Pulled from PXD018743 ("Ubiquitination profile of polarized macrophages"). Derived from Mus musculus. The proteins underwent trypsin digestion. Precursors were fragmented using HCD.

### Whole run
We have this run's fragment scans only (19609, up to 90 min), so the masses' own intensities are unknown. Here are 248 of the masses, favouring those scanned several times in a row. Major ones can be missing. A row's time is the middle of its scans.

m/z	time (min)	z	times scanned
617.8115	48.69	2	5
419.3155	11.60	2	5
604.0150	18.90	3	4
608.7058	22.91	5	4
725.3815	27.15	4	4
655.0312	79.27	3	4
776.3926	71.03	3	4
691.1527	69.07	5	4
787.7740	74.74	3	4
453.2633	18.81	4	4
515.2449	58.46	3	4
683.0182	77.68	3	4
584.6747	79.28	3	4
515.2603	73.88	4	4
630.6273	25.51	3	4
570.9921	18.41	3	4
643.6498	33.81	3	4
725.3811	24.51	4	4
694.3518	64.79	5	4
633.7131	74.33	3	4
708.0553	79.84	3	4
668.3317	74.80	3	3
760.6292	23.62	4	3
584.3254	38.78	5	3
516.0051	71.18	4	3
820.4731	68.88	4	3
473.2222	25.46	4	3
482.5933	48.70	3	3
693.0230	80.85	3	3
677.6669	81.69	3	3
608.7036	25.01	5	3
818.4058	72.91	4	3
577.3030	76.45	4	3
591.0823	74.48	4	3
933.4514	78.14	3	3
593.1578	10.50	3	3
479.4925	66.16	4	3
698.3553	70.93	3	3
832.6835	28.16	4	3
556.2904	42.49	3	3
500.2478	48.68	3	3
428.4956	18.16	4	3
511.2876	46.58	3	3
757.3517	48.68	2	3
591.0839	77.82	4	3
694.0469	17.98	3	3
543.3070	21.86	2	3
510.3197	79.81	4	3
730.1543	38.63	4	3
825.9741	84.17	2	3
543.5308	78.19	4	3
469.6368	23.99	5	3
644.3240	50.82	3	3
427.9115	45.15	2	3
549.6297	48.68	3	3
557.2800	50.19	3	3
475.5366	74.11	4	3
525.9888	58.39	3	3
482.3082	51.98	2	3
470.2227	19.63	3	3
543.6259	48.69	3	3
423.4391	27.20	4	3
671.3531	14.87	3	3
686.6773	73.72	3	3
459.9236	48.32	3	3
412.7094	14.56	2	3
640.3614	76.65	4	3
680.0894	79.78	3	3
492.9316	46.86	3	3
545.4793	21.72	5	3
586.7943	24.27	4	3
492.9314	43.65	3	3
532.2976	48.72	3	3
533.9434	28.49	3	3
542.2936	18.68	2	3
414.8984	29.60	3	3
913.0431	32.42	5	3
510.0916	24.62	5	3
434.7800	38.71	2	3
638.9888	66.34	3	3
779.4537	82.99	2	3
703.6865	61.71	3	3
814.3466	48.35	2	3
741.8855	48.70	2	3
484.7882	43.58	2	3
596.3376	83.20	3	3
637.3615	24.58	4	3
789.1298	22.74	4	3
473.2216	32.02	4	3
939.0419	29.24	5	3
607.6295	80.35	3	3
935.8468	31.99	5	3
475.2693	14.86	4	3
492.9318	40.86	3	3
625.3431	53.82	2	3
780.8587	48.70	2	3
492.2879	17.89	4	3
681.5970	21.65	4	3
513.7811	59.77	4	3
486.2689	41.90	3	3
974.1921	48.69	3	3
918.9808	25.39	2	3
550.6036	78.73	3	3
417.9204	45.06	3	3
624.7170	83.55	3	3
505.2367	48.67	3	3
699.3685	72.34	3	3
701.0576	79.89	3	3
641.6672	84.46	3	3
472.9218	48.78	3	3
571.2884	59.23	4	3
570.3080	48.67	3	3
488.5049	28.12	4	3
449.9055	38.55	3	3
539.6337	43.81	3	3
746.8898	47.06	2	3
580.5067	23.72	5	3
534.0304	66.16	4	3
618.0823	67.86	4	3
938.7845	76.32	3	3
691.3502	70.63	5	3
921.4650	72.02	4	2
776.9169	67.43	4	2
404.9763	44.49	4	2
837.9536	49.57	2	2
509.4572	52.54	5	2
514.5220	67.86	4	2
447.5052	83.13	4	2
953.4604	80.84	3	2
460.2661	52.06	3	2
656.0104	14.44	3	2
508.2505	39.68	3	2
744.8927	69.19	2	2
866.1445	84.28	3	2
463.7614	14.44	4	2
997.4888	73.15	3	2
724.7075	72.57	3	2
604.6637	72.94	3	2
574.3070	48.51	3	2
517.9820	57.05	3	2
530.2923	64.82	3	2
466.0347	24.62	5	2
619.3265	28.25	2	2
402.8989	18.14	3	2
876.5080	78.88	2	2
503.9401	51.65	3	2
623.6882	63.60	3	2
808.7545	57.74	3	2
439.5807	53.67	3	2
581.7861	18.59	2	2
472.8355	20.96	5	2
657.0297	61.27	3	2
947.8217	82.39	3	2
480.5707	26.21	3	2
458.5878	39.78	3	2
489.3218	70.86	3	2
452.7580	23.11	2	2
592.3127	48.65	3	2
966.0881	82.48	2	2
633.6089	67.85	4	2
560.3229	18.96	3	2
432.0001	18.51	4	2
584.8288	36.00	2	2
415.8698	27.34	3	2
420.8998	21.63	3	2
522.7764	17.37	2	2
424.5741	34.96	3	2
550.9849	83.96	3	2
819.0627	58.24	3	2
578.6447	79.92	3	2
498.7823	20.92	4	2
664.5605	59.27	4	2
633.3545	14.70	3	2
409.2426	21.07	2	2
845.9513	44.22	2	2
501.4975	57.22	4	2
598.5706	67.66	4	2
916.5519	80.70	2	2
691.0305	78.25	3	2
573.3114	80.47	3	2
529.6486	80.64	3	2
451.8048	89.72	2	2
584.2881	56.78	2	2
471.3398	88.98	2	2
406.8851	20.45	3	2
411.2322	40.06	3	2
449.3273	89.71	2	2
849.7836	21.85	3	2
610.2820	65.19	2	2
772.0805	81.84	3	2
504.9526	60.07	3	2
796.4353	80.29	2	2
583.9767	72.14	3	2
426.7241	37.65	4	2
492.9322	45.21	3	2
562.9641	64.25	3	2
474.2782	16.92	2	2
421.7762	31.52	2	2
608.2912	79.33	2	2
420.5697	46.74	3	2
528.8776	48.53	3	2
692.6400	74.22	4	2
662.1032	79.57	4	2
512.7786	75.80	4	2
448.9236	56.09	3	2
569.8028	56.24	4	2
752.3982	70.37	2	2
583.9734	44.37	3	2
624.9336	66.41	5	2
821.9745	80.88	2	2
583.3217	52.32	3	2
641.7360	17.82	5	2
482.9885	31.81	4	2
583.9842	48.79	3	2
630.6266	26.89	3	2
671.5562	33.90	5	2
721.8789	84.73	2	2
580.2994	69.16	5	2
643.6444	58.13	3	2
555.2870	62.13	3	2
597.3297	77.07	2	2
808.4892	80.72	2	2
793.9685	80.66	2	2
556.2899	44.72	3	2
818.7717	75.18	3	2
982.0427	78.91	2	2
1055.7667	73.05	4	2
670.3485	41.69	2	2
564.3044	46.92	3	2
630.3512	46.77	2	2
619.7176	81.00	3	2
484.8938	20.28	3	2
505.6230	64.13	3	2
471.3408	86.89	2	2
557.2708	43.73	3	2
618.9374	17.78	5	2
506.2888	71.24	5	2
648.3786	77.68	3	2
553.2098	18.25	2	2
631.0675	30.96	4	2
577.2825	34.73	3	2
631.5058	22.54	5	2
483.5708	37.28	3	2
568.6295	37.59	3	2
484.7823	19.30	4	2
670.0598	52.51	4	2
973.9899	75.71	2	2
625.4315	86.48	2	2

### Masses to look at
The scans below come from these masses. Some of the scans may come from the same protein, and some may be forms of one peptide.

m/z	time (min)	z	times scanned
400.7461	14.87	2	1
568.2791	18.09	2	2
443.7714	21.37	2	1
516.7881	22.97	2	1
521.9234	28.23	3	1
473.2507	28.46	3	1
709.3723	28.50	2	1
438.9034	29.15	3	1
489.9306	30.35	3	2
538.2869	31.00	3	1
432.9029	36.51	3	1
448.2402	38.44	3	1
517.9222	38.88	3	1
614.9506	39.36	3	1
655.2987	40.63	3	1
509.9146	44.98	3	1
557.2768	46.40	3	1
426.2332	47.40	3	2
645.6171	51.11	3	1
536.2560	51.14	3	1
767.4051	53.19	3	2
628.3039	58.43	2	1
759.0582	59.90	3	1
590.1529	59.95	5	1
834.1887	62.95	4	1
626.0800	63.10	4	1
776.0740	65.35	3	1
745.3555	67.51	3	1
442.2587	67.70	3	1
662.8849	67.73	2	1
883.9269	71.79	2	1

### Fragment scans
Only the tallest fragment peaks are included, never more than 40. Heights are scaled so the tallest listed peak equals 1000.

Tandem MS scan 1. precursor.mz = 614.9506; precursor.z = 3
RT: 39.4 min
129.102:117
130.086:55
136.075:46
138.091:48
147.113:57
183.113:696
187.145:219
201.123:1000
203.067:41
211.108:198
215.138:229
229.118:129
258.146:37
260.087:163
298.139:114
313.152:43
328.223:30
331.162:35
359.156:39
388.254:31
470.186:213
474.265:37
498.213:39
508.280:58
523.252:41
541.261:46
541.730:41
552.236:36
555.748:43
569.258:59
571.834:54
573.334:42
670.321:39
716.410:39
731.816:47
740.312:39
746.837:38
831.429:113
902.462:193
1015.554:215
Peptide: unidentified

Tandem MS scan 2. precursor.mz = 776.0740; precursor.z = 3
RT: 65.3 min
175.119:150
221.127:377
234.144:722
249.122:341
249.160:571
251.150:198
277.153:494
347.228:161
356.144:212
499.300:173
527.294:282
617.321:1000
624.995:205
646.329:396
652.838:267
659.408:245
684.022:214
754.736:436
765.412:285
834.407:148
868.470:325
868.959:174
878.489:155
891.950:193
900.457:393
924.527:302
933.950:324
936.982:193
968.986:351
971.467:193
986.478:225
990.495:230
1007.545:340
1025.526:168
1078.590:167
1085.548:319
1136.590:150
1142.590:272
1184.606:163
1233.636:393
Peptide: YLLHGLEC[Carbamidomethyl]VVAM[Oxidation]HQAQLISK
Match confidence: very strong, 99%
Annotated peaks:
m/z 234.144: y2
m/z 249.160: a2
m/z 251.150: internal-LH
m/z 277.153: b2
m/z 347.228: y3
m/z 499.300: a4
m/z 527.294: b4
m/z 646.329: y17^3+
m/z 659.408: y6
m/z 684.022: y18^3+
m/z 754.736: prec-CH4SO^3+
m/z 834.407: b14^2+
m/z 891.950: y16-NH3^2+
m/z 900.457: y16^2+
m/z 924.527: y8
m/z 933.950: b16^2+
m/z 936.982: y17-CH4SO^2+
m/z 968.986: y17^2+
m/z 986.478: b8
m/z 990.495: b17^2+
m/z 1025.526: y18^2+
m/z 1078.590: y10-CH4SO
m/z 1085.548: b9
m/z 1142.590: y10
m/z 1184.606: b10

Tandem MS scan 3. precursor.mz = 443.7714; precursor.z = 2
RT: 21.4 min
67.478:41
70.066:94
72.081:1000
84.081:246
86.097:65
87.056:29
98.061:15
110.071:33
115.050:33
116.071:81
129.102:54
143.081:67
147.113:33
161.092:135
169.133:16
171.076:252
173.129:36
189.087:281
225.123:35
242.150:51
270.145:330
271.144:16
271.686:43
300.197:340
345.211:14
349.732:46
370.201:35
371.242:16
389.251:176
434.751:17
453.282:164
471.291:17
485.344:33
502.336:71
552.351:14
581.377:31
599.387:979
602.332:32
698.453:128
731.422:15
Peptide: STVPLK[GG]K
Match confidence: very strong, 99%
Annotated peaks:
m/z 70.066: Imm-P
m/z 72.081: Imm-V
m/z 84.081: Imm-K-NH3
m/z 86.097: Imm-L/I
m/z 129.102: y1-H2O
m/z 147.113: y1
m/z 161.092: a2
m/z 171.076: b2-H2O
m/z 189.087: b2
m/z 270.145: b3-H2O
m/z 300.197: y4^2+
m/z 349.732: y5^2+
m/z 371.242: y2-H2O
m/z 389.251: y2
m/z 453.282: internal-PLK[GG]
m/z 502.336: y3
m/z 552.351: internal-VPLK[GG]
m/z 581.377: y4-H2O
m/z 599.387: y4
m/z 698.453: y5

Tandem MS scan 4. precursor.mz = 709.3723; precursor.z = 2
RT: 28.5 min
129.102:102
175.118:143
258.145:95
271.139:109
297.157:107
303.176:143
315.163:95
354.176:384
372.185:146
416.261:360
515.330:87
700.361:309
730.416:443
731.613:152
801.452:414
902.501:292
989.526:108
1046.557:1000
Peptide: EK[GG]GSTASQVLQR
Match confidence: very strong, 99%
Annotated peaks:
m/z 175.118: y1
m/z 297.157: internal-SQV-H2O
m/z 303.176: y2
m/z 315.163: internal-SQV
m/z 354.176: b2-H2O
m/z 372.185: b2
m/z 416.261: y3
m/z 515.330: y4
m/z 700.361: prec-H2O^2+
m/z 730.416: y6
m/z 801.452: y7
m/z 902.501: y8
m/z 989.526: y9
m/z 1046.557: y10

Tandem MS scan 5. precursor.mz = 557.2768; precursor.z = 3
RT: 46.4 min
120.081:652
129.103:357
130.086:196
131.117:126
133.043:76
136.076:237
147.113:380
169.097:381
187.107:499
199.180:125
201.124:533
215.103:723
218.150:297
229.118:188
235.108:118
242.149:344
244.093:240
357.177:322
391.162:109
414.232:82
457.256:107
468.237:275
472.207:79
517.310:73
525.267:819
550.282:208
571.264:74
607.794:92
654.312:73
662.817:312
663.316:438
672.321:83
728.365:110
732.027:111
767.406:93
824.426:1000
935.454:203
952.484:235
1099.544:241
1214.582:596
Peptide: VDLQDFQGK[GG]GSYAK
Match confidence: very strong, 99%
Annotated peaks:
m/z 120.081: Imm-F
m/z 129.103: y1-H2O
m/z 130.086: y1-NH3
m/z 136.076: Imm-Y
m/z 147.113: y1
m/z 187.107: a2
m/z 201.124: y2-NH3
m/z 215.103: b2
m/z 218.150: y2
m/z 229.118: internal-DL
m/z 235.108: internal-YA
m/z 242.149: internal-LQ
m/z 244.093: internal-QD
m/z 357.177: internal-DLQ
m/z 391.162: internal-QDF
m/z 472.207: internal-DLQD
m/z 525.267: y5
m/z 550.282: y9^2+
m/z 607.794: y10^2+
m/z 662.817: y11-H2O^2+
m/z 663.316: y11-NH3^2+
m/z 728.365: y12^2+
m/z 767.406: y6
m/z 824.426: y7
m/z 935.454: y8-NH3
m/z 952.484: y8
m/z 1099.544: y9
m/z 1214.582: y10

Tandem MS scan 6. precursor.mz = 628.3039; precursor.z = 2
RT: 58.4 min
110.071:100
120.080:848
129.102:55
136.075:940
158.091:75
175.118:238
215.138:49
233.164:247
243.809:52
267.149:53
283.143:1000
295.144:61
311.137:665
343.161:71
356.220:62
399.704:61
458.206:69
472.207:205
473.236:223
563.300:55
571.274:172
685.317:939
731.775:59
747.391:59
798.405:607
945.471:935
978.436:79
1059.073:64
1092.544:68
Peptide: YFFINVC[Carbamidomethyl]HR
Match confidence: very strong, 99%
Annotated peaks:
m/z 110.071: Imm-H
m/z 120.080: Imm-F
m/z 136.075: Imm-Y
m/z 158.091: y1-NH3
m/z 175.118: y1
m/z 267.149: internal-FF-CO
m/z 283.143: a2
m/z 295.144: internal-FF
m/z 311.137: b2
m/z 343.161: y5^2+
m/z 399.704: y6^2+
m/z 458.206: b3
m/z 472.207: y3
m/z 473.236: y7^2+
m/z 571.274: y4
m/z 685.317: y5
m/z 798.405: y6
m/z 945.471: y7
m/z 1092.544: y8

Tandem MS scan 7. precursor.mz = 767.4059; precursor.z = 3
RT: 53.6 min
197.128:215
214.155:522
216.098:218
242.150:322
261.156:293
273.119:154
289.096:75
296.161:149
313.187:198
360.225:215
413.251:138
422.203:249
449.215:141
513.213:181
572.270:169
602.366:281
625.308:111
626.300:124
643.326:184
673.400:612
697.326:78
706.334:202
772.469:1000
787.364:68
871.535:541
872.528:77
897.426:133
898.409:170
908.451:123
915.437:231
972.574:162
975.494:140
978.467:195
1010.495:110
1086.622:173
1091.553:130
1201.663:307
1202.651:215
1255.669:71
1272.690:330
Peptide: QIAC[Carbamidomethyl]GISQGLADNTVVAK[GG]VNK
Match confidence: very strong, 99%
Annotated peaks:
m/z 214.155: a2
m/z 216.098: internal-SQ
m/z 242.150: b2
m/z 261.156: y2
m/z 273.119: internal-SQG
m/z 289.096: internal-AC[Carbamidomethyl]G
m/z 296.161: b3-NH3
m/z 313.187: b3
m/z 360.225: y3
m/z 413.251: internal-VAK[GG]
m/z 513.213: b5-NH3
m/z 602.366: y4
m/z 625.308: b6-H2O
m/z 626.300: b6-NH3
m/z 643.326: b6
m/z 673.400: y5
m/z 772.469: y6
m/z 871.535: y7
m/z 897.426: b9-H2O
m/z 898.409: b9-NH3
m/z 915.437: b9
m/z 972.574: y8
m/z 1086.622: y9
m/z 1201.663: y10
m/z 1255.669: y11-NH3
m/z 1272.690: y11

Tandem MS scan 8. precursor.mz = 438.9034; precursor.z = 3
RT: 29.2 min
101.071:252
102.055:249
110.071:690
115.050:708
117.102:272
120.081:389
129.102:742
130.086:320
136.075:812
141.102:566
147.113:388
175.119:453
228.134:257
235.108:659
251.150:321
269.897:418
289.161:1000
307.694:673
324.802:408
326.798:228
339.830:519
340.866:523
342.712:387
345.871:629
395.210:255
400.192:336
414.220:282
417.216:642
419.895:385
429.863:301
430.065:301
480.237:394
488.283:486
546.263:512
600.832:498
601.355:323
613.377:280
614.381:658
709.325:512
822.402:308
Peptide: K[GG]LHLYEQGGR
Match confidence: very strong, 99%
Annotated peaks:
m/z 101.071: Imm-Q
m/z 102.055: Imm-E
m/z 110.071: Imm-H
m/z 136.075: Imm-Y
m/z 175.119: y1
m/z 289.161: y3
m/z 400.192: y4-NH3
m/z 417.216: y4
m/z 480.237: y8^2+
m/z 546.263: y5
m/z 709.325: y6
m/z 822.402: y7

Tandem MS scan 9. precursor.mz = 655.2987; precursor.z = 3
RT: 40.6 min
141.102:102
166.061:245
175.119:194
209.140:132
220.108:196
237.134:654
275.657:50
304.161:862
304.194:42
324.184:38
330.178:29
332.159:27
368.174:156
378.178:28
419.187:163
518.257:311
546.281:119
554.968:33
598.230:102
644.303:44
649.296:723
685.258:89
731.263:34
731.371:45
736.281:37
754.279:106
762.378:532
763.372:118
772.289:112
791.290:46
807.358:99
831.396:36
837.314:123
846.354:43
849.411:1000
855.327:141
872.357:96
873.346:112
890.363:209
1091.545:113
Peptide: VHMDDSSTK[GG]SLMVDER
Match confidence: very strong, 99%
Annotated peaks:
m/z 175.119: y1
m/z 209.140: a2
m/z 237.134: b2
m/z 304.161: y2
m/z 330.178: internal-K[GG]S
m/z 368.174: b3
m/z 419.187: y3
m/z 518.257: y4
m/z 546.281: y8^2+
m/z 598.230: b5
m/z 649.296: y5
m/z 685.258: b6
m/z 754.279: b7-H2O
m/z 762.378: y6
m/z 772.289: b7
m/z 831.396: y7-H2O
m/z 849.411: y7
m/z 855.327: b8-H2O
m/z 873.346: b8
m/z 1091.545: y8

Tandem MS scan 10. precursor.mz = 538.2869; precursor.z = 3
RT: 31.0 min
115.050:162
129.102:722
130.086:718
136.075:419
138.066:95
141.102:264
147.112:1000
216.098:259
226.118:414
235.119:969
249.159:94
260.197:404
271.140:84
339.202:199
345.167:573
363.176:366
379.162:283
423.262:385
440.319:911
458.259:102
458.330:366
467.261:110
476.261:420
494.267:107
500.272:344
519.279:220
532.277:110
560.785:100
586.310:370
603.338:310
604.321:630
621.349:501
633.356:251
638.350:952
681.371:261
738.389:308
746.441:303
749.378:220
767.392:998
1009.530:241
Peptide: HPQIQK[GG]ESQYIK
Match confidence: very strong, 99%
Annotated peaks:
m/z 129.102: y1-H2O
m/z 130.086: y1-NH3
m/z 136.075: Imm-Y
m/z 147.112: y1
m/z 216.098: internal-SQ
m/z 226.118: internal-PQ
m/z 235.119: b2
m/z 260.197: y2
m/z 339.202: internal-PQI
m/z 345.167: b3-H2O
m/z 363.176: b3
m/z 379.162: internal-SQY
m/z 423.262: y3
m/z 467.261: internal-PQIQ
m/z 476.261: b4
m/z 532.277: prec-H2O^3+
m/z 560.785: y8-NH3^2+
m/z 586.310: b5-H2O
m/z 604.321: b5
m/z 638.350: y5
m/z 738.389: y11^2+
m/z 749.378: y6-H2O
m/z 767.392: y6
m/z 1009.530: y7

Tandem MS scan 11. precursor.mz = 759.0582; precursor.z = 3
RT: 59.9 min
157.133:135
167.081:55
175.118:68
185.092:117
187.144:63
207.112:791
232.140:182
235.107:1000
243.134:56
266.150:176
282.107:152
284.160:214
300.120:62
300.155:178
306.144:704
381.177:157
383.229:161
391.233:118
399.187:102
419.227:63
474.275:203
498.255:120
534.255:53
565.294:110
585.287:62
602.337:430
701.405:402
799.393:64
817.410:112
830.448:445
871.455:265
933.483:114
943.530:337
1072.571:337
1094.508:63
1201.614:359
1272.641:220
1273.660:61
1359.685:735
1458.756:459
Peptide: YAAIDPSVVSAEELEVQK[GG]GR
Match confidence: very strong, 99%
Annotated peaks:
m/z 167.081: internal-PS-H2O
m/z 175.118: y1
m/z 185.092: internal-PS
m/z 207.112: a2
m/z 232.140: y2
m/z 235.107: b2
m/z 243.134: internal-EL
m/z 266.150: internal-PSV-H2O
m/z 282.107: internal-DPS-H2O
m/z 284.160: internal-PSV
m/z 300.120: internal-DPS
m/z 300.155: internal-AID
m/z 306.144: b3
m/z 383.229: internal-PSVV
m/z 391.233: a4
m/z 399.187: internal-DPSV
m/z 419.227: b4
m/z 474.275: y3
m/z 534.255: b5
m/z 602.337: y4
m/z 701.405: y5
m/z 799.393: b8-H2O
m/z 817.410: b8
m/z 830.448: y6
m/z 871.455: y15^2+
m/z 943.530: y7
m/z 1072.571: y8
m/z 1201.614: y9
m/z 1272.641: y10
m/z 1359.685: y11
m/z 1458.756: y12

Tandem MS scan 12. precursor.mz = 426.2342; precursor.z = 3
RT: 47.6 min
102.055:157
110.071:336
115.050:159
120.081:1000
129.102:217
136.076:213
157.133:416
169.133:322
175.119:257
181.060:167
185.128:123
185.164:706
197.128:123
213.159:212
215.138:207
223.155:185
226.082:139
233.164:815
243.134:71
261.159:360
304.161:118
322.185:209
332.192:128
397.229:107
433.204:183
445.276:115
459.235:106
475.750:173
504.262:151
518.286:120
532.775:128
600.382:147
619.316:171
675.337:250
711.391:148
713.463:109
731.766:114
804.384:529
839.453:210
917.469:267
Peptide: VLFLEK[GG]EER
Match confidence: very strong, 99%
Annotated peaks:
m/z 102.055: Imm-E
m/z 120.081: Imm-F
m/z 175.119: y1
m/z 185.164: a2
m/z 213.159: b2
m/z 304.161: y2
m/z 433.204: y3
m/z 459.235: y6^2+
m/z 532.775: y7^2+
m/z 675.337: y4
m/z 804.384: y5
m/z 917.469: y6

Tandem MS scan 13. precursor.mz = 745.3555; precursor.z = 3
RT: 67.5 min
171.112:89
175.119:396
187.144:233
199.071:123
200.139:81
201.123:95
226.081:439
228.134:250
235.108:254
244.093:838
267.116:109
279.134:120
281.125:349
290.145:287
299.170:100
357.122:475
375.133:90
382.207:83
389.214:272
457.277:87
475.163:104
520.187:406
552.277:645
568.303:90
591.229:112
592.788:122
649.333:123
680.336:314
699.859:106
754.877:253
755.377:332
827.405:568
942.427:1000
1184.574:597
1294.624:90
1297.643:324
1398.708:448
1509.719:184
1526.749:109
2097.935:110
Peptide: ENMYAVQTLK[GG]DFQYVDR
Match confidence: very strong, 99%
Annotated peaks:
m/z 171.112: internal-AV
m/z 175.119: y1
m/z 200.139: internal-VQ-CO
m/z 226.081: b2-H2O
m/z 228.134: internal-VQ
m/z 235.108: internal-YA
m/z 244.093: b2
m/z 290.145: y2
m/z 299.170: internal-AVQ
m/z 357.122: b3-H2O
m/z 375.133: b3
m/z 389.214: y3
m/z 457.277: internal-TLK[GG]
m/z 520.187: b4-H2O
m/z 552.277: y4
m/z 591.229: b5-H2O
m/z 592.788: y8^2+
m/z 649.333: y9^2+
m/z 680.336: y5
m/z 699.859: y10^2+
m/z 754.877: y11-H2O^2+
m/z 755.377: y11-NH3^2+
m/z 827.405: y6
m/z 942.427: y7
m/z 1184.574: y8
m/z 1297.643: y9
m/z 1398.708: y10
m/z 1509.719: y11-NH3
m/z 1526.749: y11

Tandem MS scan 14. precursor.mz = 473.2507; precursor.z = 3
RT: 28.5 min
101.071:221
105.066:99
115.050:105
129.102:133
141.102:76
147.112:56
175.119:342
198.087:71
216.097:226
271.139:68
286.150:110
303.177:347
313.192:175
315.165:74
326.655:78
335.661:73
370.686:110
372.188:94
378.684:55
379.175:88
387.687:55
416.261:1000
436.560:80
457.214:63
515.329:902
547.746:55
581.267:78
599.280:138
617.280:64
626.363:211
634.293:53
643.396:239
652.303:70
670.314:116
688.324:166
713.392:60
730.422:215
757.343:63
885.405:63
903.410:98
Same neutral mass as scan 4, in a different charge state and at about the same time. Shared peaks include scan 4's b2, y1, y2, y3, y4 and y6.
Peptide: EK[GG]GSTASQVLQR
Match confidence: very strong, 99%
Annotated peaks:
m/z 101.071: Imm-Q
m/z 175.119: y1
m/z 198.087: internal-SQ-H2O
m/z 216.097: internal-SQ
m/z 286.150: y2-NH3
m/z 303.177: y2
m/z 315.165: internal-SQV
m/z 335.661: b6-H2O^2+
m/z 372.188: b2
m/z 379.175: b7-H2O^2+
m/z 416.261: y3
m/z 515.329: y4
m/z 599.280: b5-H2O
m/z 617.280: b5
m/z 626.363: y5-NH3
m/z 670.314: b6-H2O
m/z 688.324: b6
m/z 713.392: y6-NH3
m/z 730.422: y6
m/z 757.343: b7-H2O
m/z 885.405: b8-H2O
m/z 903.410: b8

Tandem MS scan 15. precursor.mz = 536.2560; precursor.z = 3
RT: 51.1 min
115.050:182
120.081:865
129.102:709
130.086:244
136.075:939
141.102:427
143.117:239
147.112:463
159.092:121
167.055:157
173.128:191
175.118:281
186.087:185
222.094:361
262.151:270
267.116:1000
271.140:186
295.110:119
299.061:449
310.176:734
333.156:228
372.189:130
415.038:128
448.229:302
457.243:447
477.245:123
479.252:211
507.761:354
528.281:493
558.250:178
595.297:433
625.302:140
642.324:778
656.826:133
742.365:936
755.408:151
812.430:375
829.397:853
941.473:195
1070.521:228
Peptide: MYK[GG]EEGLNAFYK
Match confidence: very strong, 99%
Annotated peaks:
m/z 120.081: Imm-F
m/z 129.102: y1-H2O
m/z 130.086: y1-NH3
m/z 136.075: Imm-Y
m/z 147.112: y1
m/z 186.087: internal-NA
m/z 267.116: a2
m/z 295.110: b2
m/z 310.176: y2
m/z 333.156: internal-NAF
m/z 372.189: internal-K[GG]E
m/z 457.243: y3
m/z 528.281: y4
m/z 558.250: internal-K[GG]EEG
m/z 625.302: y5-NH3
m/z 642.324: y5
m/z 656.826: y10^2+
m/z 755.408: y6
m/z 812.430: y7
m/z 941.473: y8
m/z 1070.521: y9

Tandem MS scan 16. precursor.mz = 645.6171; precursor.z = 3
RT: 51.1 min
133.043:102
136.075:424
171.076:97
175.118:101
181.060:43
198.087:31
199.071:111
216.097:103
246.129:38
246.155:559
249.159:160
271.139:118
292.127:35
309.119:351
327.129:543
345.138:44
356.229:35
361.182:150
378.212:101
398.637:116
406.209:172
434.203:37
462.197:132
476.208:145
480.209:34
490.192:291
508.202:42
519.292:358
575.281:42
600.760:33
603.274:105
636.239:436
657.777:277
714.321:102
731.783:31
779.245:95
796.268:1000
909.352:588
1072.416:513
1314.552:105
Peptide: ESQYIK[GG]YLC[Carbamidomethyl]C[Carbamidomethyl]DDAR
Match confidence: very strong, 99%
Annotated peaks:
m/z 133.043: Imm-C(cam)
m/z 136.075: Imm-Y
m/z 175.118: y1
m/z 198.087: internal-SQ-H2O
m/z 199.071: b2-H2O
m/z 216.097: internal-SQ
m/z 246.155: y2
m/z 292.127: internal-QY
m/z 327.129: b3-H2O
m/z 345.138: b3
m/z 356.229: internal-IK[GG]
m/z 361.182: y3
m/z 378.212: internal-K[GG]Y-CO
m/z 398.637: y6^2+
m/z 406.209: internal-K[GG]Y
m/z 476.208: y4
m/z 480.209: a4
m/z 490.192: b4-H2O
m/z 508.202: b4
m/z 519.292: internal-YIK[GG]
m/z 603.274: b5-H2O
m/z 636.239: y5
m/z 657.777: y9^2+
m/z 714.321: y10^2+
m/z 779.245: y6-NH3
m/z 796.268: y6
m/z 909.352: y7
m/z 1072.416: y8
m/z 1314.552: y9

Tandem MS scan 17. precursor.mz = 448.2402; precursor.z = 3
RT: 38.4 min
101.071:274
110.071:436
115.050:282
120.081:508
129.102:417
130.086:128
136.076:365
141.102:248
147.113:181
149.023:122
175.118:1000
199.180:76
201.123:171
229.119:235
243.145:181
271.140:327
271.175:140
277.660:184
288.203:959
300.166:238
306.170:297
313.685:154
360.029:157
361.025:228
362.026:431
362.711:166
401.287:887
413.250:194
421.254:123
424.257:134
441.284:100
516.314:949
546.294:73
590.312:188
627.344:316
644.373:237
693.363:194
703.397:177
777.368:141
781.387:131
Peptide: GK[GG]LDGNQDLIR
Match confidence: very strong, 99%
Annotated peaks:
m/z 101.071: Imm-Q
m/z 175.118: y1
m/z 201.123: internal-LD-CO
m/z 229.119: internal-LD
m/z 271.175: y2-NH3
m/z 288.203: y2
m/z 300.166: b2
m/z 313.685: y5-H2O^2+
m/z 401.287: y3
m/z 413.250: b3
m/z 516.314: y4
m/z 627.344: y5-NH3
m/z 644.373: y5

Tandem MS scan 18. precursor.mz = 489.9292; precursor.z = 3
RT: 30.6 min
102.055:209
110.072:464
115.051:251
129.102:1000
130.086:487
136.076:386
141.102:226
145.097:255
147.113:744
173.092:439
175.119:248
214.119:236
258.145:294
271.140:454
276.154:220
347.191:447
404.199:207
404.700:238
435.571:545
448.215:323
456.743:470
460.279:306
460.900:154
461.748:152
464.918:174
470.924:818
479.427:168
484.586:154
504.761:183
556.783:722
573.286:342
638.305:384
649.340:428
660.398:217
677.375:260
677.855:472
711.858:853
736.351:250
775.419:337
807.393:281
Peptide: LK[GG]AEHDSILAEK
Match confidence: very strong, 99%
Annotated peaks:
m/z 102.055: Imm-E
m/z 110.072: Imm-H
m/z 129.102: y1-H2O
m/z 130.086: y1-NH3
m/z 147.113: y1
m/z 258.145: y2-H2O
m/z 276.154: y2
m/z 347.191: y3
m/z 404.700: b6^2+
m/z 448.215: b7^2+
m/z 456.743: y8^2+
m/z 460.279: y4
m/z 504.761: b8^2+
m/z 556.783: y10^2+
m/z 660.398: y6
m/z 677.855: y11^2+
m/z 775.419: y7

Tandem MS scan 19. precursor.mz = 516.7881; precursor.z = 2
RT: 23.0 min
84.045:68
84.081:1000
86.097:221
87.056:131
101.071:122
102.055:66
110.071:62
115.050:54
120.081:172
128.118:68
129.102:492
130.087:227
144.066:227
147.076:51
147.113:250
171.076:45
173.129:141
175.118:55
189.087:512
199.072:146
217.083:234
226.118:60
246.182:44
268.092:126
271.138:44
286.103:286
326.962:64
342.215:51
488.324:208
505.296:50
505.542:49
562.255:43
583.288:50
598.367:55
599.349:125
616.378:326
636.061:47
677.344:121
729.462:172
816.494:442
Peptide: DTSLQK[GG]VK
Match confidence: very strong, 99%
Annotated peaks:
m/z 84.045: Imm-Q-NH3
m/z 84.081: Imm-K-NH3
m/z 86.097: Imm-L/I
m/z 101.071: Imm-Q
m/z 129.102: y1-H2O
m/z 130.087: y1-NH3
m/z 147.113: y1
m/z 189.087: a2
m/z 199.072: b2-H2O
m/z 217.083: b2
m/z 246.182: y2
m/z 286.103: b3-H2O
m/z 342.215: internal-K[GG]V
m/z 488.324: y3
m/z 598.367: y4-H2O
m/z 599.349: y4-NH3
m/z 616.378: y4
m/z 729.462: y5
m/z 816.494: y6

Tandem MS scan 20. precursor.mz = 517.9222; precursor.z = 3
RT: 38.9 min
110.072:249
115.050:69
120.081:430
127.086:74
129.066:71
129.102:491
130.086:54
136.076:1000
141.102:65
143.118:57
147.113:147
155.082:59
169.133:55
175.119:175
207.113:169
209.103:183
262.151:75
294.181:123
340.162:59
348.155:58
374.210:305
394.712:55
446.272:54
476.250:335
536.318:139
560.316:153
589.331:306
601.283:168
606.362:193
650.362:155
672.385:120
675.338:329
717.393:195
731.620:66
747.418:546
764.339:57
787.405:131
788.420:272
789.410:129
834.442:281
Peptide: NPQNFYLDNK[GG]GK
Match confidence: very strong, 99%
Annotated peaks:
m/z 120.081: Imm-F
m/z 129.102: y1-H2O
m/z 130.086: y1-NH3
m/z 136.076: Imm-Y
m/z 147.113: y1
m/z 340.162: b3
m/z 394.712: y6^2+
m/z 446.272: y3
m/z 476.250: y7^2+
m/z 560.316: y4
m/z 601.283: b5
m/z 675.338: y5
m/z 764.339: b6
m/z 788.420: y6

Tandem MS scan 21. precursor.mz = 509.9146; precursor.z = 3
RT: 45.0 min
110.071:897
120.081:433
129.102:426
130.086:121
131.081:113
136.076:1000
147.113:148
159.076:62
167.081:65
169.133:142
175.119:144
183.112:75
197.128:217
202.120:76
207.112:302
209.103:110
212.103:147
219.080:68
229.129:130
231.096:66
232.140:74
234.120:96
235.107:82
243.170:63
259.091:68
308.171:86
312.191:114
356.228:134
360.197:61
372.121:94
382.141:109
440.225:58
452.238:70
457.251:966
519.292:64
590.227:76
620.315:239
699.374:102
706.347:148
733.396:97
Peptide: EEMYK[GG]LYPNAR
Match confidence: very strong, 99%
Annotated peaks:
m/z 136.076: Imm-Y
m/z 175.119: y1
m/z 229.129: y4^2+
m/z 231.096: a2
m/z 259.091: b2
m/z 360.197: y3
m/z 372.121: b3-H2O
m/z 440.225: y4-NH3
m/z 457.251: y4
m/z 519.292: internal-YK[GG]L
m/z 620.315: y5
m/z 733.396: y6

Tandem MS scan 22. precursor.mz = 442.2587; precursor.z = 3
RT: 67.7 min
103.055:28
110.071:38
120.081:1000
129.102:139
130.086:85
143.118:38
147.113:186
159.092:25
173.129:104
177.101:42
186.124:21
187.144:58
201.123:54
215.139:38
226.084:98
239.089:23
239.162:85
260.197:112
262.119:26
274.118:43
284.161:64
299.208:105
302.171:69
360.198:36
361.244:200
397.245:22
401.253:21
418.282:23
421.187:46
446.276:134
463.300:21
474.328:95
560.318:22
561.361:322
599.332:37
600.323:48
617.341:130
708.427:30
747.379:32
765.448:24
Peptide: KGIFNGFSITLK
Match confidence: very strong, 99%
Annotated peaks:
m/z 120.081: Imm-F
m/z 129.102: y1-H2O
m/z 130.086: y1-NH3
m/z 147.113: y1
m/z 173.129: internal-SI-CO
m/z 186.124: b2
m/z 187.144: internal-IT-CO
m/z 201.123: internal-SI
m/z 215.139: internal-IT
m/z 260.197: y2
m/z 262.119: internal-FN
m/z 284.161: internal-SIT-H2O
m/z 299.208: b3
m/z 302.171: internal-SIT
m/z 361.244: y3
m/z 418.282: a4
m/z 446.276: b4
m/z 474.328: y4
m/z 560.318: b5
m/z 561.361: y5
m/z 599.332: b6-H2O
m/z 617.341: b6
m/z 708.427: y6
m/z 747.379: b7-NH3
m/z 765.448: y7

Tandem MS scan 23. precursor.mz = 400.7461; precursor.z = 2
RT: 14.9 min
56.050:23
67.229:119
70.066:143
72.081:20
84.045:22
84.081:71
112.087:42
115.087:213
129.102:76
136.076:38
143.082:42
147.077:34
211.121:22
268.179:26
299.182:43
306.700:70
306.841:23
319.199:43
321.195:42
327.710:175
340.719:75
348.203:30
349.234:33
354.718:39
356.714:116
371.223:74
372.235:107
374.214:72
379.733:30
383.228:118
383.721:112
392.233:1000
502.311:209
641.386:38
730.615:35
Peptide: no peptide assigned

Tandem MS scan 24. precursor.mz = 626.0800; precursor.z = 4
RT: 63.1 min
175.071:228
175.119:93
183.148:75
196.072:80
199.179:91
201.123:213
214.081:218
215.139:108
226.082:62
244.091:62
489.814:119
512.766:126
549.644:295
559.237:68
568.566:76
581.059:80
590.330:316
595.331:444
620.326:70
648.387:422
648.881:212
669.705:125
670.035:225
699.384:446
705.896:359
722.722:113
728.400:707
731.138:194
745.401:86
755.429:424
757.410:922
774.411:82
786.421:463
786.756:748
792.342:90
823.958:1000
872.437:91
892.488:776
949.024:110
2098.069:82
Peptide: unidentified

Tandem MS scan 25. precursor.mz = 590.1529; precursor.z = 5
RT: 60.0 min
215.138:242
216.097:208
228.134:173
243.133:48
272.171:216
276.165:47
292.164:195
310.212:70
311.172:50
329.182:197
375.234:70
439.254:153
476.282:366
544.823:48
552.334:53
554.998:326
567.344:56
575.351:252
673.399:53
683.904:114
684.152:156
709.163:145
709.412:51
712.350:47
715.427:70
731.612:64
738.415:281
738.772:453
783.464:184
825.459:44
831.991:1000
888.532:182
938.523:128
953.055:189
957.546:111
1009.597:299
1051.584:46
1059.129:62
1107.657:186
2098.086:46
Peptide: LTNIYKPVLEIPHLRPKPVYVTVTR
Match confidence: very strong, 99%
Annotated peaks:
m/z 215.138: b2
m/z 216.097: internal-TN
m/z 228.134: internal-NI
m/z 243.133: internal-LE
m/z 276.165: y2
m/z 292.164: internal-YK
m/z 310.212: internal-PVL
m/z 311.172: b3-H2O
m/z 329.182: b3
m/z 375.234: y3
m/z 439.254: internal-PVLE
m/z 476.282: y4
m/z 552.334: internal-PVLEI
m/z 554.998: y14^3+
m/z 575.351: y5
m/z 673.399: y17^3+
m/z 738.415: y6
m/z 738.772: y19^3+
m/z 783.464: y13^2+
m/z 831.991: y14^2+
m/z 888.532: y15^2+
m/z 953.055: y16^2+
m/z 1009.597: y17^2+
m/z 1059.129: y18^2+
m/z 1107.657: y19^2+

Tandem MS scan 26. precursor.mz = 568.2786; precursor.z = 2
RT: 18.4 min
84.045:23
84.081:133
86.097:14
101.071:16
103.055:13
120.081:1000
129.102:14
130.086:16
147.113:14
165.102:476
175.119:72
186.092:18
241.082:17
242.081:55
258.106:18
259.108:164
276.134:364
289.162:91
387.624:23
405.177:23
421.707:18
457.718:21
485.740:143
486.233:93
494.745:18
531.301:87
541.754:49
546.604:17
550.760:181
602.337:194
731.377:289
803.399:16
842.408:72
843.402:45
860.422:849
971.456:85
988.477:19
Peptide: FQEEAK[GG]NR
Match confidence: very strong, 99%
Annotated peaks:
m/z 84.045: Imm-E-H2O
m/z 101.071: Imm-Q
m/z 120.081: Imm-F
m/z 175.119: y1
m/z 258.106: internal-QE
m/z 259.108: b2-NH3
m/z 276.134: b2
m/z 289.162: y2
m/z 405.177: b3
m/z 421.707: y6-H2O^2+
m/z 485.740: y7-H2O^2+
m/z 486.233: y7-NH3^2+
m/z 494.745: y7^2+
m/z 531.301: y3
m/z 602.337: y4
m/z 731.377: y5
m/z 842.408: y6-H2O
m/z 843.402: y6-NH3
m/z 860.422: y6
m/z 971.456: y7-NH3
m/z 988.477: y7

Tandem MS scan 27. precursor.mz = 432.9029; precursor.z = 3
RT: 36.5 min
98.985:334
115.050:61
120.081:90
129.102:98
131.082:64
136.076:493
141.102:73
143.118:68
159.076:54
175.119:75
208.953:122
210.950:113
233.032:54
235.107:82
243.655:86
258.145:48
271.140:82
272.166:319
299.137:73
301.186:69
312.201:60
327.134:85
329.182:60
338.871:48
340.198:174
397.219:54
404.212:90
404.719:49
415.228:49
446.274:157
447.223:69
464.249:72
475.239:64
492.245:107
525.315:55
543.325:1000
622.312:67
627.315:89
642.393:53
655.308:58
Peptide: ASGIYYVPK[GG]GK
Match confidence: moderate, 80%
Next best: ASGIYYVPKGK[GG] (very weak, 15%)
Too few site-determining ions to place the modification firmly.
Annotated peaks (first sequence):
m/z 129.102: y1-H2O
m/z 131.082: a2
m/z 136.076: Imm-Y
m/z 159.076: b2
m/z 258.145: internal-SGI
m/z 272.166: y4^2+
m/z 299.137: internal-YY-CO
m/z 301.186: a4
m/z 312.201: internal-PK[GG]-CO
m/z 327.134: internal-YY
m/z 329.182: b4
m/z 340.198: internal-PK[GG]
m/z 397.219: internal-PK[GG]G
m/z 446.274: y3
m/z 464.249: a5
m/z 492.245: b5
m/z 525.315: y4-H2O
m/z 543.325: y4
m/z 627.315: a6
m/z 642.393: y5
m/z 655.308: b6

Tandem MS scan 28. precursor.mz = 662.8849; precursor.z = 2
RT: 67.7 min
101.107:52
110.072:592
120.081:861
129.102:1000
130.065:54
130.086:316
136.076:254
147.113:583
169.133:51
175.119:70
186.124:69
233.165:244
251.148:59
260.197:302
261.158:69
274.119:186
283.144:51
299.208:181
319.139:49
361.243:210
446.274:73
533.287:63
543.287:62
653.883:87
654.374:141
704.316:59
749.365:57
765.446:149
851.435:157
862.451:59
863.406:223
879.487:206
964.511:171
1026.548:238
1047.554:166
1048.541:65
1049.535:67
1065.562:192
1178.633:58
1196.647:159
Same neutral mass as scan 22, at another charge and at about the same time. Recurring here: that scan's b2, b3, b4, y1, y2, y3 and y7.
Peptide: KGIFNGFSITLK
Match confidence: very strong, 99%
Annotated peaks:
m/z 101.107: a1
m/z 120.081: Imm-F
m/z 129.102: y1-H2O
m/z 130.086: y1-NH3
m/z 147.113: y1
m/z 186.124: b2
m/z 233.165: internal-IF-CO
m/z 260.197: y2
m/z 261.158: internal-IF
m/z 299.208: b3
m/z 319.139: internal-FNG
m/z 361.243: y3
m/z 446.274: b4
m/z 533.287: b10^2+
m/z 543.287: b5-NH3
m/z 653.883: prec-H2O^2+
m/z 654.374: prec-NH3^2+
m/z 765.446: y7
m/z 851.435: b8
m/z 862.451: y8-NH3
m/z 879.487: y8
m/z 964.511: b9
m/z 1026.548: y9
m/z 1047.554: b10-H2O
m/z 1048.541: b10-NH3
m/z 1049.535: b10-NH3 M+1
m/z 1065.562: b10
m/z 1178.633: b11
m/z 1196.647: y11

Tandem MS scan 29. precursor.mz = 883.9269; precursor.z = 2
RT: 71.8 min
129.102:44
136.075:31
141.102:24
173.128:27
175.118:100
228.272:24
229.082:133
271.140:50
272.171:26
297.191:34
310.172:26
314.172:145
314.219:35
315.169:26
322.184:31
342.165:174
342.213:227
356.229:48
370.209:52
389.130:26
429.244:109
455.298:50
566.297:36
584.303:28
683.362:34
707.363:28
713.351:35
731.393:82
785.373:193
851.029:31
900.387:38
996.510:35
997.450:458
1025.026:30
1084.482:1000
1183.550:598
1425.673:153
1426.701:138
Peptide: [Acetyl]-GEIK[GG]VSPDYNWFR
Match confidence: very strong, 99%
Annotated peaks:
m/z 136.075: Imm-Y
m/z 175.118: y1
m/z 229.082: b2
m/z 314.172: a3
m/z 314.219: internal-K[GG]V-CO
m/z 322.184: y2
m/z 342.165: b3
m/z 342.213: internal-K[GG]V
m/z 356.229: internal-IK[GG]
m/z 429.244: internal-K[GG]VS
m/z 455.298: internal-IK[GG]V
m/z 566.297: b4-H2O
m/z 584.303: b4
m/z 713.351: y10^2+
m/z 785.373: y5
m/z 997.450: y7
m/z 1084.482: y8
m/z 1183.550: y9
m/z 1425.673: y10

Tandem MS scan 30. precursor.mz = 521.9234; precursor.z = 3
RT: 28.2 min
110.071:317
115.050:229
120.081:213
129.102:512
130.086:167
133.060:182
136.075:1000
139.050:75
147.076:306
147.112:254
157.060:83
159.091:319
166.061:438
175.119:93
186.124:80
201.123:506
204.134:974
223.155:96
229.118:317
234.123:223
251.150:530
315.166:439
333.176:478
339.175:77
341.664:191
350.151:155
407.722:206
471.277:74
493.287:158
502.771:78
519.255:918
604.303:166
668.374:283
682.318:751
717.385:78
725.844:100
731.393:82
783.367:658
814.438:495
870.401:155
Peptide: IHK[GG]NSSTYWEGK
Match confidence: very strong, 99%
Annotated peaks:
m/z 110.071: Imm-H
m/z 129.102: y1-H2O
m/z 130.086: y1-NH3
m/z 136.075: Imm-Y
m/z 147.112: y1
m/z 159.091: Imm-W
m/z 186.124: y2-H2O
m/z 204.134: y2
m/z 223.155: a2
m/z 251.150: b2
m/z 315.166: y3-H2O
m/z 333.176: y3
m/z 339.175: b5-NH3^2+
m/z 341.664: y5^2+
m/z 350.151: internal-YW
m/z 493.287: b3
m/z 519.255: y4
m/z 682.318: y5
m/z 725.844: y11^2+
m/z 783.367: y6
m/z 870.401: y7

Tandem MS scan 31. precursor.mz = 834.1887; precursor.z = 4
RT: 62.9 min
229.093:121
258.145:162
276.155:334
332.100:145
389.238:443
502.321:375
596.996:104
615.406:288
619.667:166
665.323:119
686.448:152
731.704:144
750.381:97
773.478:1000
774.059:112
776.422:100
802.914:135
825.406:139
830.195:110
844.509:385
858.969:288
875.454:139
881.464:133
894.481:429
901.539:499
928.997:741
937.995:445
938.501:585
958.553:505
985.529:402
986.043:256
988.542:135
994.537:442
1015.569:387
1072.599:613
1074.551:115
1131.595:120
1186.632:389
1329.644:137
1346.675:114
Peptide: IVVHM[Oxidation]AHALKPGEFGLASIC[Carbamidomethyl]NGGGGASALLIEK
Match confidence: very strong, 98%
Annotated peaks:
m/z 229.093: internal-NGG
m/z 258.145: y2-H2O
m/z 276.155: y2
m/z 332.100: internal-C[Carbamidomethyl]NG
m/z 389.238: y3
m/z 502.321: y4
m/z 615.406: y5
m/z 665.323: y14-NH3^2+
m/z 686.448: y6
m/z 773.478: y7
m/z 844.509: y8
m/z 858.969: b16^2+
m/z 875.454: b8
m/z 894.481: b17^2+
m/z 901.539: y9
m/z 928.997: b18-H2O^2+
m/z 937.995: b18^2+
m/z 938.501: b18^2+ M+1
m/z 958.553: y10
m/z 985.529: b19-H2O^2+
m/z 986.043: b19-NH3^2+
m/z 988.542: b9
m/z 994.537: b19^2+
m/z 1015.569: y11
m/z 1072.599: y12
m/z 1074.551: b20^2+
m/z 1131.595: b21^2+
m/z 1186.632: y13
m/z 1329.644: y14-NH3
m/z 1346.675: y14

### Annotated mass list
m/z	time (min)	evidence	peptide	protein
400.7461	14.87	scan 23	unassigned	-
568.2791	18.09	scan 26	FQEEAK[GG]NR	Tars1
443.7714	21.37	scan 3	STVPLK[GG]K	Spg21
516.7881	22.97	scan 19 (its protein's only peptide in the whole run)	DTSLQK[GG]VK	Wdr59 (rests on one peptide)
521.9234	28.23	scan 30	IHK[GG]NSSTYWEGK	Tars1
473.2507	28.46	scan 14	EK[GG]GSTASQVLQR	Slc25a3
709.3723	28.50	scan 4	EK[GG]GSTASQVLQR	Slc25a3
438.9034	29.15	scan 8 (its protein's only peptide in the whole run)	K[GG]LHLYEQGGR	Ubn1 (rests on one peptide)
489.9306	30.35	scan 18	LK[GG]AEHDSILAEK	Tars1
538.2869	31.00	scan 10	HPQIQK[GG]ESQYIK	Apbb1ip
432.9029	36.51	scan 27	ASGIYYVPK[GG]GK (site uncertain)	Apbb1ip
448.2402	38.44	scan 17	GK[GG]LDGNQDLIR	Idh2
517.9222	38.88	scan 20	NPQNFYLDNK[GG]GK	Apbb1ip
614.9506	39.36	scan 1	unassigned	-
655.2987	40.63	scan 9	VHMDDSSTK[GG]SLMVDER	Apbb1ip
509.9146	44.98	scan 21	EEMYK[GG]LYPNAR	Spg21
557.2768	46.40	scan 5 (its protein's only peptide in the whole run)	VDLQDFQGK[GG]GSYAK	Fcn1 (rests on one peptide)
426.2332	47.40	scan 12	VLFLEK[GG]EER	Apbb1ip
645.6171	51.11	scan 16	ESQYIK[GG]YLC[Carbamidomethyl]C[Carbamidomethyl]DDAR	Apbb1ip
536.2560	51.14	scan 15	MYK[GG]EEGLNAFYK	Slc25a3
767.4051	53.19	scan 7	QIAC[Carbamidomethyl]GISQGLADNTVVAK[GG]VNK	Tars1
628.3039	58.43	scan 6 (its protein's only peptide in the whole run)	YFFINVC[Carbamidomethyl]HR	Igf2r (rests on one peptide)
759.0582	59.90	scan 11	YAAIDPSVVSAEELEVQK[GG]GR	Spg21
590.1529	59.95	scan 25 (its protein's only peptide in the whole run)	LTNIYKPVLEIPHLRPKPVYVTVTR	Ralgapa2 (rests on one peptide)
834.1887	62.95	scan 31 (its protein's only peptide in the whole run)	IVVHM[Oxidation]AHALKPGEFGLASIC[Carbamidomethyl]NGGGGASALLIEK	Acat1 (rests on one peptide)
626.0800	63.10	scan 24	unassigned	-
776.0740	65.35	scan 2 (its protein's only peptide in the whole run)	YLLHGLEC[Carbamidomethyl]VVAM[Oxidation]HQAQLISK	Eif5 (rests on one peptide)
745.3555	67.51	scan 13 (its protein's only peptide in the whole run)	ENMYAVQTLK[GG]DFQYVDR	Epn1 (rests on one peptide)
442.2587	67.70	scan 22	KGIFNGFSITLK	Slc25a3
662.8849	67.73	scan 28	KGIFNGFSITLK	Slc25a3
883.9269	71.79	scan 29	[Acetyl]-GEIK[GG]VSPDYNWFR	Spg21

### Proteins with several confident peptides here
- Scans 3, 11, 21 and 29: 4 peptides of Maspardin (Spg21, Q9CQC8). These scans cover residues 2-21, 236-246 and 281-300 of its 308 residues.
- Scans 4, 14, 15, 22 and 28: 3 peptides of Solute carrier family 25 member 3 (Slc25a3, Q8VEM8). These scans cover residues 96-107, 202-213 and 289-300 of its 357 residues.
- Scans 7, 18, 26 and 30: 4 peptides of Threonine--tRNA ligase 1, cytoplasmic (Tars1, Q9D0R2). These scans cover residues 63-74, 103-123, 276-287 and 313-320 of its 722 residues.
- Scans 9, 10, 12, 16, 20 and 27: 6 peptides of Amyloid beta A4 precursor protein-binding family B member 1-interacting protein (Apbb1ip, Q8R5A3). These scans cover residues 185-200, 258-266, 272-283, 339-349 and 389-408 of its 670 residues.